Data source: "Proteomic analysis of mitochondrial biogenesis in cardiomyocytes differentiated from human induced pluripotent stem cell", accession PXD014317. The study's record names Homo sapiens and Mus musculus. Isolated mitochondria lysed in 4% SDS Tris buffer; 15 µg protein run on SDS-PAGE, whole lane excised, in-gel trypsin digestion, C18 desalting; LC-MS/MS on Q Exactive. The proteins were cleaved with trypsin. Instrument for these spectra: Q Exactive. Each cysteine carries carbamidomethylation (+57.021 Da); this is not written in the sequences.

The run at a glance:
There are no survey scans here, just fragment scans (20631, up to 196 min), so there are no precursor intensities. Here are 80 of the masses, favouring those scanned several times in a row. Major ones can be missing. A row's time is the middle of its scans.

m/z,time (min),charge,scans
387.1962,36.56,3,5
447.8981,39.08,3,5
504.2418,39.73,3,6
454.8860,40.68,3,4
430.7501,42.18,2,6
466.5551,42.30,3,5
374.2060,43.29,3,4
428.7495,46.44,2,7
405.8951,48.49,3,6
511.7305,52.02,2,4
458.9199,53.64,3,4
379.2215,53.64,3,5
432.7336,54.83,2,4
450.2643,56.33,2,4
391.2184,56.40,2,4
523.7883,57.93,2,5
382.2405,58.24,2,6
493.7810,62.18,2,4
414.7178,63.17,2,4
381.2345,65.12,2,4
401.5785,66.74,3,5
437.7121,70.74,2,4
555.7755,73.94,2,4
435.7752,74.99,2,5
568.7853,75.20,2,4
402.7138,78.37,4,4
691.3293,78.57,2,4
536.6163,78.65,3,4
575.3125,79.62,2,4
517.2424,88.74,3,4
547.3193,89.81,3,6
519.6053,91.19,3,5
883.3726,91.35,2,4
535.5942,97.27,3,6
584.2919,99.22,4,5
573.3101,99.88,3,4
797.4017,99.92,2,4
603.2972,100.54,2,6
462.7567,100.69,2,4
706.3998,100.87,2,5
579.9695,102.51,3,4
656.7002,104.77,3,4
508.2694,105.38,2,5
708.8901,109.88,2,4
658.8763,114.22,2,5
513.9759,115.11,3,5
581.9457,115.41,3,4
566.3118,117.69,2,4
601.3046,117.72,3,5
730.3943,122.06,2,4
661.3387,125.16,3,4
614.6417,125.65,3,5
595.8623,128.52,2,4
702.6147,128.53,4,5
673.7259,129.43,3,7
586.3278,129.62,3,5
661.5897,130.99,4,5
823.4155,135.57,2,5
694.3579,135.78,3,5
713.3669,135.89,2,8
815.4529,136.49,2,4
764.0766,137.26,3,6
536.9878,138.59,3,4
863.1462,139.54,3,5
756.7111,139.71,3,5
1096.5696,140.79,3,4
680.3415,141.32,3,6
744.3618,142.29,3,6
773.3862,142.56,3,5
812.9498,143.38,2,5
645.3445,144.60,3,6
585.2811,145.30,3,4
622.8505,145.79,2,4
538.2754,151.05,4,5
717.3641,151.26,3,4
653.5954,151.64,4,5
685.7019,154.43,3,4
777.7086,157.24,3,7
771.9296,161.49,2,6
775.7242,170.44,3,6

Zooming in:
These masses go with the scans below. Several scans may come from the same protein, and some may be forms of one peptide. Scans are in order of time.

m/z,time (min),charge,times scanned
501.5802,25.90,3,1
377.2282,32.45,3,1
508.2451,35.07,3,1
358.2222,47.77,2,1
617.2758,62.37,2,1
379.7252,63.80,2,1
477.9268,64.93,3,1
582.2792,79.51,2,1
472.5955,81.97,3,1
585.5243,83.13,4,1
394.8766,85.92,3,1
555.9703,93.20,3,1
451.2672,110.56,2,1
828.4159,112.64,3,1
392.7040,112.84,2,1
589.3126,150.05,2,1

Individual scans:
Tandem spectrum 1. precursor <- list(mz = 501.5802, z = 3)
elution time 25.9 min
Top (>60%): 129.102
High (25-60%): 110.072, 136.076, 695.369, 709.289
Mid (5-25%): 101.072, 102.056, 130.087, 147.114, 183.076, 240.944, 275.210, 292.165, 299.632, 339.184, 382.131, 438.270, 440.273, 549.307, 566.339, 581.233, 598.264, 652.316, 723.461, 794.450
Proposed peptides:
1. AQHEDQVEQYKK - secure, 99%
Source protein: Prelamin-A/C (LMNA, P02545)
Labelled peaks: 101.072 is immonium Q; 102.056 is immonium E; 110.072 is immonium H; 129.102 is y1-H2O; 130.087 is y1-NH3; 136.076 is immonium Y; 147.114 is y1; 183.076 is b2-NH3; 275.210 is y2; 292.165 is YK internal; 339.184 is y5-H2O^2+; 438.270 is y3; 549.307 is y4-NH3; 566.339 is y4; 581.233 is b5; 652.316 is y10^2+; 695.369 is y5; 709.289 is b6; 794.450 is y6

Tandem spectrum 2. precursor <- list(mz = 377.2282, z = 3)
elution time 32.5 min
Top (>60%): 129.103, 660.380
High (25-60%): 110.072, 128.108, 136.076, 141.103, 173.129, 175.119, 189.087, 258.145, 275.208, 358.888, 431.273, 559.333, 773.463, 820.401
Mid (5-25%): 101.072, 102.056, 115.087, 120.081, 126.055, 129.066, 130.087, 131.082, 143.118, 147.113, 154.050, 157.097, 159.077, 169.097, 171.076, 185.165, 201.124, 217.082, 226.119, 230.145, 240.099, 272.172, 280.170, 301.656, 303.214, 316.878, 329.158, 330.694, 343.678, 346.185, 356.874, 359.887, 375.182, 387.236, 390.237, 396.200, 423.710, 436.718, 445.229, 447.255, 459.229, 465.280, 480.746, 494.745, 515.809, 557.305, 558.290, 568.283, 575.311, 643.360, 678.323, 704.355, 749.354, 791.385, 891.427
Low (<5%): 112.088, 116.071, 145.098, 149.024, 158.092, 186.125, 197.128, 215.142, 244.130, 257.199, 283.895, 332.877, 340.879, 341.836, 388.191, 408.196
Proposed peptides:
1. VTGVITQGAKR - secure, 99%
Source protein: EGF-like repeat and discoidin I-like domain-containing protein 3 (EDIL3, O43854)
Labelled peaks: 101.072 is immonium Q; 112.088 is immonium R-NH3; 158.092 is y1-NH3; 173.129 is a2; 175.119 is y1; 201.124 is b2; 258.145 is b3; 280.170 is y5^2+; 303.214 is y2; 330.694 is y6^2+; 387.236 is y7^2+; 431.273 is y4; 465.280 is y9^2+; 515.809 is y10^2+; 559.333 is y5; 643.360 is y6-NH3; 660.380 is y6; 773.463 is y7

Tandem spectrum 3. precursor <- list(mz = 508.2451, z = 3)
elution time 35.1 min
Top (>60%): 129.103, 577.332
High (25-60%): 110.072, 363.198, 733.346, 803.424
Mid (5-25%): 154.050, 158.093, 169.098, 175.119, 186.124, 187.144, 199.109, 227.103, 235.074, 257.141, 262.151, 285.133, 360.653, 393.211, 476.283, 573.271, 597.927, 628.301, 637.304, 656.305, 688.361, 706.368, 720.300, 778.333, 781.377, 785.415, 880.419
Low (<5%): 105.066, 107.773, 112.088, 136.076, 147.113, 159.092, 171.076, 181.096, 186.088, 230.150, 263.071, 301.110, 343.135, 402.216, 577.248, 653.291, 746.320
Proposed peptides:
1. GKNASDM(ox)PETITSR - secure, 99%
Source protein: Signal peptide peptidase (HM13, Q8TCT9)
Labelled peaks: 112.088 is immonium R-NH3; 158.093 is y1-NH3; 169.098 is b2-NH3; 175.119 is y1; 186.088 is NA internal; 186.124 is b2; 199.109 is PE-CO internal; 227.103 is PE internal; 235.074 is DM(ox)-CO internal; 262.151 is y2; 263.071 is DM(ox) internal; 360.653 is b7^2+; 363.198 is y3; 393.211 is y7-H2O^2+; 402.216 is y7^2+; 476.283 is y4; 577.332 is y5; 656.305 is b7-CH4SO; 688.361 is y6-H2O; 706.368 is y6; 720.300 is b7; 733.346 is y13^2+; 785.415 is y7-H2O; 803.424 is y7

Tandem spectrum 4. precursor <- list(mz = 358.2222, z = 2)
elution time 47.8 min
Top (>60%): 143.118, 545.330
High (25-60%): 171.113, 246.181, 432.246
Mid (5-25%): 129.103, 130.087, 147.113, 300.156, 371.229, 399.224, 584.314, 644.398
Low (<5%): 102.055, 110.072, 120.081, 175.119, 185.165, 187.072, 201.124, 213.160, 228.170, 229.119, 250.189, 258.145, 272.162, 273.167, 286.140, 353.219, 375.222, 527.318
Proposed peptides:
1. AVLGEVK - probable, 95%
Source protein: Elongation factor 1-gamma (EEF1G, P26641)
Labelled peaks: 102.055 is immonium E; 129.103 is y1-H2O; 130.087 is y1-NH3; 143.118 is a2; 147.113 is y1; 171.113 is b2; 185.165 is VL-CO internal; 187.072 is GE internal; 201.124 is EV-CO internal; 213.160 is VL internal; 228.170 is y2-H2O; 229.119 is EV internal; 246.181 is y2; 273.167 is y5^2+; 286.140 is GEV internal; 300.156 is LGE internal; 375.222 is y3; 399.224 is VLGE internal; 432.246 is y4; 527.318 is y5-H2O; 545.330 is y5; 644.398 is y6

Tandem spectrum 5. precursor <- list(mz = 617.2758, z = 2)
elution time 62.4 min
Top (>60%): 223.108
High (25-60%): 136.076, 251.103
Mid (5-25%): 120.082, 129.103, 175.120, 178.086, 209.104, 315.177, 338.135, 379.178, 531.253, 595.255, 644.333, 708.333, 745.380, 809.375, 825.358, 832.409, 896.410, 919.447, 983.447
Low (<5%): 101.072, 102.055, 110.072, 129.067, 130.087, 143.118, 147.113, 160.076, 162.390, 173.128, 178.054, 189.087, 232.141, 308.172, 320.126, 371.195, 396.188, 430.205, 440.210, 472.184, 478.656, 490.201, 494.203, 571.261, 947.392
Proposed peptides:
1. SYSSTLTDM(ox)GR - secure, 99%
Source protein: Sorbin and SH3 domain-containing protein 2 (SORBS2, O94875)
Labelled peaks: 136.076 is immonium Y; 175.120 is y1; 189.087 is ST internal; 223.108 is a2; 232.141 is y2; 251.103 is b2; 315.177 is y3-CH4SO; 320.126 is b3-H2O; 338.135 is b3; 379.178 is y3; 396.188 is y7-H2O^2+; 430.205 is y4-CH4SO; 494.203 is y4; 531.253 is y5-CH4SO; 595.255 is y5; 644.333 is y6-CH4SO; 708.333 is y6; 809.375 is y7; 896.410 is y8; 919.447 is y9-CH4SO; 983.447 is y9

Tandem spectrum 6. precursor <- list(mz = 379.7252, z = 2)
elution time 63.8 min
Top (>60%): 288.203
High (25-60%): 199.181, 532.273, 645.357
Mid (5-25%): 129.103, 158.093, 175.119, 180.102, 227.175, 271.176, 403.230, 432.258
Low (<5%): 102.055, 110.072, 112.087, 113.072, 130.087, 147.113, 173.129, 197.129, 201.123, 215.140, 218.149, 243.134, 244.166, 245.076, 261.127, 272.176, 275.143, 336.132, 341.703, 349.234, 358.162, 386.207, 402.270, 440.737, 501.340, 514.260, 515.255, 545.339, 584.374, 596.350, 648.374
Proposed peptides:
1. ILENAAK - secure, 98%
Source protein: Origin recognition complex subunit 6 (Orc6, Q9WUJ8, Mus musculus)
Labelled peaks: 102.055 is immonium E; 129.103 is y1-H2O; 130.087 is y1-NH3; 147.113 is y1; 199.181 is a2; 201.123 is y2-NH3; 215.140 is LE-CO internal; 218.149 is y2; 227.175 is b2; 243.134 is LE internal; 271.176 is y3-H2O; 386.207 is y4-NH3; 403.230 is y4; 514.260 is y5-H2O; 532.273 is y5; 645.357 is y6

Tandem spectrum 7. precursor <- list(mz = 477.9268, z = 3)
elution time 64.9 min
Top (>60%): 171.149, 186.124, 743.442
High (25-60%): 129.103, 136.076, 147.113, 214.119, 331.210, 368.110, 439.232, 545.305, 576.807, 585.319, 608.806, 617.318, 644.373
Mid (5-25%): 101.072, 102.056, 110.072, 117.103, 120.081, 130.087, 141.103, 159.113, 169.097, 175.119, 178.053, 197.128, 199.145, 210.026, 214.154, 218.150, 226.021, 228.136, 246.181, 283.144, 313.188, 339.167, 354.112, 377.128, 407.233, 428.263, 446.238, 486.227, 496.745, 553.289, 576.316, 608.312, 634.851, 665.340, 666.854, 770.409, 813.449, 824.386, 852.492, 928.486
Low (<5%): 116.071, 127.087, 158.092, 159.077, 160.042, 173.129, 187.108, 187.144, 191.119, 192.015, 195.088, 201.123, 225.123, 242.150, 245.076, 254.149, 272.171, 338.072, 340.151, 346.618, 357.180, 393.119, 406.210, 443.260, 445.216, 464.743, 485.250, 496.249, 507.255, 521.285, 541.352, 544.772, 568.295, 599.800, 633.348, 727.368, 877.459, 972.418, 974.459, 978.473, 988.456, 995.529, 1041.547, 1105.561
Proposed peptides:
1. VVQLDVRDNM(ox)VK - secure, 99%
Source protein: Apoptosis-inducing factor 1, mitochondrial (AIFM1, O95831)
Labelled peaks: 101.072 is immonium Q; 129.103 is y1-H2O; 130.087 is y1-NH3; 147.113 is y1; 171.149 is a2; 199.145 is b2; 246.181 is y2; 357.180 is QLD internal; 407.233 is y7-CH4SO^2+; 439.232 is y7^2+; 443.260 is y4-CH4SO; 485.250 is VRDN internal; 496.745 is y8^2+; 507.255 is y4; 544.772 is y9-NH3^2+; 553.289 is y9^2+; 585.319 is y10-CH4SO^2+; 608.312 is y10-H2O^2+; 608.806 is y10-NH3^2+; 617.318 is y10^2+; 634.851 is y11-CH4SO^2+; 666.854 is y11^2+; 877.459 is y7; 928.486 is y8-CH4SO; 1105.561 is y9
Probably co-isolated: NVVVVDGVR, 2+, precursor 478.78. Ions: 175.119 is y1; 214.119 is b2; 313.188 is b3; 331.210 is y3; 446.238 is y4; 545.305 is y5; 644.373 is y6; 743.442 is y7

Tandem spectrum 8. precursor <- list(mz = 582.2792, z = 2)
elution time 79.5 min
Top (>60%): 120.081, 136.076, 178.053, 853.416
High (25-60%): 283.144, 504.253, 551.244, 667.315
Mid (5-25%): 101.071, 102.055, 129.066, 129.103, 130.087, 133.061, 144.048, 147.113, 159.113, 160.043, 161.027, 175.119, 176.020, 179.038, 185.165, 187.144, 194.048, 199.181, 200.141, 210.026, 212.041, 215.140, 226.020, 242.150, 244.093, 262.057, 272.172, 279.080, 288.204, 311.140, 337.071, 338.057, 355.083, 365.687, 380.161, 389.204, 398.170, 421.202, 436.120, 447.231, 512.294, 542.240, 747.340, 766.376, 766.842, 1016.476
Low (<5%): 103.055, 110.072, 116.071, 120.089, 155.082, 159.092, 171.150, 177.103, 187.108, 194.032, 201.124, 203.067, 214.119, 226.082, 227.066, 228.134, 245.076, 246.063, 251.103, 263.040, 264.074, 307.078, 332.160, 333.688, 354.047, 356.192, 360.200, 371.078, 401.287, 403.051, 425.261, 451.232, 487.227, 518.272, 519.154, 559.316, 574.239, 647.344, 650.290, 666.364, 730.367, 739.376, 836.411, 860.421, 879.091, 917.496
Proposed peptides:
1. FYSVYGSGQR - secure, 99%
Source protein: Small ribosomal subunit protein mS23 (MRPS23, Q9Y3D9)
Labelled peaks: 101.071 is immonium Q; 120.081 is immonium F; 136.076 is immonium Y; 159.113 is SV-CO internal; 175.119 is y1; 187.108 is SV internal; 251.103 is YS internal; 283.144 is a2; 311.140 is b2; 360.200 is y3; 380.161 is b3-H2O; 398.170 is b3; 447.231 is y4; 487.227 is y5-NH3; 504.253 is y5; 650.290 is y6-NH3; 667.315 is y6; 766.376 is y7; 853.416 is y8; 1016.476 is y9

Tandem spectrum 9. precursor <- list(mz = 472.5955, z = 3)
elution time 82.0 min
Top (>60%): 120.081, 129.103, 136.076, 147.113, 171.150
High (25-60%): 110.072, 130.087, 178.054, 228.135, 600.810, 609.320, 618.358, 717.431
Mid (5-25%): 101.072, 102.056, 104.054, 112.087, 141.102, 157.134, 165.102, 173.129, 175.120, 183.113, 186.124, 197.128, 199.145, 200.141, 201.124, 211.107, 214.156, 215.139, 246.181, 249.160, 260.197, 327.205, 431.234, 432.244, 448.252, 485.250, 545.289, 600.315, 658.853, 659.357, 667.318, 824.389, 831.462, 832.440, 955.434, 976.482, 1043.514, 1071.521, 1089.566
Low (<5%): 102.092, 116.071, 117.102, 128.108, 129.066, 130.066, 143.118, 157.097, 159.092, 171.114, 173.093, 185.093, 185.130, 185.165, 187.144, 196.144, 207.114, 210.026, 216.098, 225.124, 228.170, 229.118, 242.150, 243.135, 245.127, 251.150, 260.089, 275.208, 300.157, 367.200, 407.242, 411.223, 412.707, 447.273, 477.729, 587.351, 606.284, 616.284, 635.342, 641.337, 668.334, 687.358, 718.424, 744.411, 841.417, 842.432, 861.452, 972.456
Relative to scan 7, the neutral mass is about 15.99 Da lighter. The peaks in common include scan 7's b2, y1 and y2. Shifted by that mass, divided by the ion's charge: scan 7's y7 to 861.452, y7^2+ to 431.234, y9 to 1089.566, y9^2+ to 545.289, y10^2+ to 609.320.
Proposed peptides:
1. VVQLDVRDNMVK - secure, 99%
Source protein: Apoptosis-inducing factor 1, mitochondrial (AIFM1, O95831)
Labelled peaks: 101.072 is immonium Q; 104.054 is immonium M; 112.087 is immonium R-NH3; 129.103 is y1-H2O; 130.087 is y1-NH3; 147.113 is y1; 171.150 is a2; 199.145 is b2; 228.170 is y2-H2O; 246.181 is y2; 327.205 is b3; 431.234 is y7^2+; 485.250 is VRDN internal; 545.289 is y9^2+; 600.315 is y10-H2O^2+; 600.810 is y10-NH3^2+; 606.284 is y5; 609.320 is y10^2+; 635.342 is b11^2+; 658.853 is y11^2+; 659.357 is y11^2+ iso1; 861.452 is y7; 976.482 is y8; 1089.566 is y9

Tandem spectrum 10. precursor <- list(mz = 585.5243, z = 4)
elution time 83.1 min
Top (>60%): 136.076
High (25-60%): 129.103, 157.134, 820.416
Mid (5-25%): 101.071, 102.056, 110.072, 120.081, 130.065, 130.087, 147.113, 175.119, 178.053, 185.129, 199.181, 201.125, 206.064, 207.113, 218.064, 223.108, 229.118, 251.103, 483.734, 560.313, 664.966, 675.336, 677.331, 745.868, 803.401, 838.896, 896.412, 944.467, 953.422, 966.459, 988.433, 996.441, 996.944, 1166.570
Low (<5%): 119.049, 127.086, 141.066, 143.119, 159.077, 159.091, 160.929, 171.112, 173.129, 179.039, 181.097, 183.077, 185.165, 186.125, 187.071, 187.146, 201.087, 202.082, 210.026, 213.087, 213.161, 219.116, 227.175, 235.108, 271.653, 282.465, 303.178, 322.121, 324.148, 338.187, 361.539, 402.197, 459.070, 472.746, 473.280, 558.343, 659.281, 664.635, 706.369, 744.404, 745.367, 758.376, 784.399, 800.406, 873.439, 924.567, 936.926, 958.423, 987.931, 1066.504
Proposed peptides:
1. LAYSNDGEHWTVYQDEKQR - secure, 99%
Source protein: EGF-like repeat and discoidin I-like domain-containing protein 3 (EDIL3, O43854)
Labelled peaks: 101.071 is immonium Q; 102.056 is immonium E; 110.072 is immonium H; 136.076 is immonium Y; 157.134 is a2; 159.091 is immonium W; 175.119 is y1; 185.129 is b2; 271.653 is y4-H2O^2+; 303.178 is y2; 402.197 is y6^2+; 483.734 is y7^2+; 560.313 is y4; 664.635 is y16^3+; 664.966 is y16^3+ iso1; 675.336 is y5; 745.367 is y11^2+; 745.868 is y11^2+ iso1; 803.401 is y6; 966.459 is y7; 987.931 is y16-NH3^2+; 988.433 is y16-NH3^2+ iso1; 996.441 is y16^2+; 996.944 is y16^2+ iso1; 1166.570 is y9

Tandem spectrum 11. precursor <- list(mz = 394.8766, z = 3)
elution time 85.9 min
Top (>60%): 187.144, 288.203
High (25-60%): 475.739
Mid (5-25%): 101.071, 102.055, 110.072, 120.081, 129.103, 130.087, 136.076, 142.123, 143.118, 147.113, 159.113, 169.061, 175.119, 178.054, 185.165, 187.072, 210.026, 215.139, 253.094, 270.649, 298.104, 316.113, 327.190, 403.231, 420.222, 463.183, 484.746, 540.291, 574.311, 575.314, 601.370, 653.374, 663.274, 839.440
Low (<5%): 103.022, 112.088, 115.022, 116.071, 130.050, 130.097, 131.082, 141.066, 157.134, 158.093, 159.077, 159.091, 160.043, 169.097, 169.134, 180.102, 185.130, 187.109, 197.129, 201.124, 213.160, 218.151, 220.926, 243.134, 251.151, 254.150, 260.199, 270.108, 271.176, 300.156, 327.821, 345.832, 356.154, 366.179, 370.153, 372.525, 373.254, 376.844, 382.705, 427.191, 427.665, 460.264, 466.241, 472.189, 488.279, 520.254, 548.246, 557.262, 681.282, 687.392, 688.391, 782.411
Proposed peptides:
1. TLEGELHDLR - secure, 99%
Source protein: Prelamin-A/C (LMNA, P02545)
Labelled peaks: 102.055 is immonium E; 110.072 is immonium H; 112.088 is immonium R-NH3; 158.093 is y1-NH3; 159.077 is EG-CO internal; 169.061 is EG-H2O internal; 175.119 is y1; 187.072 is EG internal; 187.144 is a2; 197.129 is b2-H2O; 215.139 is b2; 243.134 is LE internal; 251.151 is LH internal; 253.094 is HD internal; 270.649 is y4^2+; 271.176 is y2-NH3; 288.203 is y2; 298.104 is EGE-H2O internal; 300.156 is LEG internal; 316.113 is EGE internal; 327.190 is y5^2+; 366.179 is LHD internal; 382.705 is y6-H2O^2+; 403.231 is y3; 420.222 is y7^2+; 475.739 is y8-H2O^2+; 484.746 is y8^2+; 540.291 is y4; 653.374 is y5; 782.411 is y6; 839.440 is y7

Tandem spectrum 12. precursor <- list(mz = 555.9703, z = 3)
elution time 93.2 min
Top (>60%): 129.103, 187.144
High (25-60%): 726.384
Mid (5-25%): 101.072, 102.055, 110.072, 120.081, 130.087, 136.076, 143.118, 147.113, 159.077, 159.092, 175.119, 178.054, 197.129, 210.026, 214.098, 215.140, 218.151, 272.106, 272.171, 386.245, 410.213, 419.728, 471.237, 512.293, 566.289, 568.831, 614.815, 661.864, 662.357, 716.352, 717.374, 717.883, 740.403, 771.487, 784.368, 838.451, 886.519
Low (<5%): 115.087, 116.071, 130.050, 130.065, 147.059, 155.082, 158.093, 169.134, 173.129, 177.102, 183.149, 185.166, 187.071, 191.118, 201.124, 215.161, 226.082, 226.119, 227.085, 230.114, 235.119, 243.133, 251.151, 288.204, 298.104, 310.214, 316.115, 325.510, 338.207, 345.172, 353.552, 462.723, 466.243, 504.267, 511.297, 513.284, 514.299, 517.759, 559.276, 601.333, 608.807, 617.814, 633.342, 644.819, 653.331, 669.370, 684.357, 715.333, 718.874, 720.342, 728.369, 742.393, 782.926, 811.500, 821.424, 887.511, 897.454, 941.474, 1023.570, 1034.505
Against scan 11, the neutral mass is about 483.28 Da heavier. The peaks in common include scan 11's b2. Moved by the same mass, divided by the ion's charge: that scan's y2 to 771.487 (y7 here), y3 to 886.519 (y8 here), y4 to 1023.570 (y9 here), y4^2+ to 512.293 (y9^2+ here), y5^2+ to 568.831 (y10^2+ here).
Proposed peptides:
1. TLEGELHDLRGQVAK - secure, 99%
Source protein: Prelamin-A/C (LMNA, P02545)
Labelled peaks: 101.072 is immonium Q; 102.055 is immonium E; 110.072 is immonium H; 129.103 is y1-H2O; 130.087 is y1-NH3; 147.113 is y1; 159.077 is EG-CO internal; 187.071 is EG internal; 187.144 is a2; 197.129 is b2-H2O; 201.124 is y2-NH3; 215.140 is b2; 218.151 is y2; 243.133 is LE internal; 251.151 is LH internal; 298.104 is EGE-H2O internal; 316.115 is EGE internal; 386.245 is y7^2+; 512.293 is y9^2+; 568.831 is y10^2+; 661.864 is y12^2+; 717.374 is y13-H2O^2+; 726.384 is y13^2+; 771.487 is y7; 782.926 is y14^2+; 886.519 is y8; 1023.570 is y9

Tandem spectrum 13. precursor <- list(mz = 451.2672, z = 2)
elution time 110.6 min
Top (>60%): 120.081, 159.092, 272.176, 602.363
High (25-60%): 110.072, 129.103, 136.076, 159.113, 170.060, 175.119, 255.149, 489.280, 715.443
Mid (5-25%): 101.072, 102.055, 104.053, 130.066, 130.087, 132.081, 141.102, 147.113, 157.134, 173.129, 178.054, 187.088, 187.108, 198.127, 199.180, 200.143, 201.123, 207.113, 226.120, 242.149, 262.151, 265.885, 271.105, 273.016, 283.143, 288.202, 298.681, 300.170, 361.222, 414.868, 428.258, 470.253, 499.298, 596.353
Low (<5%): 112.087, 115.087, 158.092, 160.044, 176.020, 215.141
Proposed peptides:
1. WLLQVSR - secure, 99%
Source protein: Post-GPI attachment to proteins factor 6 (PGAP6, Q9HCN3)
Labelled peaks: 101.072 is immonium Q; 112.087 is immonium R-NH3; 158.092 is y1-NH3; 159.092 is immonium W; 175.119 is y1; 262.151 is y2; 272.176 is a2; 300.170 is b2; 361.222 is y3; 489.280 is y4; 602.363 is y5; 715.443 is y6

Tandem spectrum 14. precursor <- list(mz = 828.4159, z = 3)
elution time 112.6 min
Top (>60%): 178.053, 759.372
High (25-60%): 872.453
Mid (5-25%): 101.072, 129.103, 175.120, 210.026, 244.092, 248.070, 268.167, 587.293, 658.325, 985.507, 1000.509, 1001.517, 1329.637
Proposed peptides:
1. CSGPLGIEGGIISNQQITASSTHR - probable, 90%
Source protein: EGF-like repeat and discoidin I-like domain-containing protein 3 (EDIL3, O43854)
Labelled peaks: 101.072 is immonium Q; 175.120 is y1; 244.092 is EGG internal; 248.070 is b2; 268.167 is GPL internal; 587.293 is y5; 658.325 is y6; 759.372 is y7; 872.453 is y8; 1000.509 is y9; 1001.517 is y9 iso1; 1329.637 is y12

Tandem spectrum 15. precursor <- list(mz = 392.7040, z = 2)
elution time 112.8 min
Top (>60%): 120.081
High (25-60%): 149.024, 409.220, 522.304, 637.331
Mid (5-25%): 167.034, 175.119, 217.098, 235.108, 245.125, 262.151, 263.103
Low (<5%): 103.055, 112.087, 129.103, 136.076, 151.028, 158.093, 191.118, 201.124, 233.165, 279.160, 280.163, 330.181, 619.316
Proposed peptides:
1. ATVHDNK - uncertain, 60%
Source protein: Filamin-B (Flnb, Q80X90, Mus musculus), if the peptide is right
Labelled peaks: 129.103 is y1-H2O; 409.220 is b4

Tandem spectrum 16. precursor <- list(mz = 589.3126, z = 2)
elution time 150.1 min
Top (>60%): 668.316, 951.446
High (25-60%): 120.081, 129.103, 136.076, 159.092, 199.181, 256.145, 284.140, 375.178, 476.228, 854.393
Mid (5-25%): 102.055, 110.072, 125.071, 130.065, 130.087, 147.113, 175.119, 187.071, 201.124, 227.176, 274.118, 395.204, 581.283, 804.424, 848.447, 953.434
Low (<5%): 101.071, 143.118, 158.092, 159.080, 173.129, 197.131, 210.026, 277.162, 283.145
Proposed peptides:
1. ILPWSWYGR - secure, 99%
Source protein: EGF-like repeat and discoidin I-like domain-containing protein 3 (EDIL3, O43854)
Labelled peaks: 136.076 is immonium Y; 158.092 is y1-NH3; 159.092 is immonium W; 175.119 is y1; 199.181 is a2; 227.176 is b2; 256.145 is PW-CO internal; 274.118 is WS internal; 284.140 is PW internal; 395.204 is y3; 476.228 is y7^2+; 581.283 is y4; 668.316 is y5; 854.393 is y6; 951.446 is y7

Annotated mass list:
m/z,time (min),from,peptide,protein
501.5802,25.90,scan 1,AQHEDQVEQYKK,LMNA
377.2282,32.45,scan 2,VTGVITQGAKR,EDIL3
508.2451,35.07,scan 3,GKNASDM(ox)PETITSR,HM13
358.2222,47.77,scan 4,AVLGEVK,EEF1G
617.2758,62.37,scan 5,SYSSTLTDM(ox)GR,SORBS2
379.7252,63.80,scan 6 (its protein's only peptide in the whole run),ILENAAK,Orc6 (rests on one peptide)
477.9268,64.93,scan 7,VVQLDVRDNM(ox)VK,AIFM1
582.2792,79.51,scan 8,FYSVYGSGQR,MRPS23
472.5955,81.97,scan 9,VVQLDVRDNMVK,AIFM1
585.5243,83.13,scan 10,LAYSNDGEHWTVYQDEKQR,EDIL3
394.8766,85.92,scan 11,TLEGELHDLR,LMNA
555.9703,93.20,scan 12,TLEGELHDLRGQVAK,LMNA
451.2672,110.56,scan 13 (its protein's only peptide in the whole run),WLLQVSR,PGAP6 (rests on one peptide)
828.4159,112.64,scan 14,CSGPLGIEGGIISNQQITASSTHR,EDIL3
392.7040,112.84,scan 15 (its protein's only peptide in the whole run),ATVHDNK (uncertain),"Flnb, if the peptide is right (rests on one peptide)"
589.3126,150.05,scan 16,ILPWSWYGR,EDIL3

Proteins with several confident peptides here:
- Scans 1, 11 and 12: 3 peptides of Prelamin-A/C (LMNA, P02545). These scans cover residues 157-171 and 250-261 of its 664 residues.
- Scans 2, 10, 14 and 16: 4 peptides of EGF-like repeat and discoidin I-like domain-containing protein 3 (EDIL3, O43854). These scans cover residues 158-181, 226-236, 410-428 and 458-466 of its 480 residues.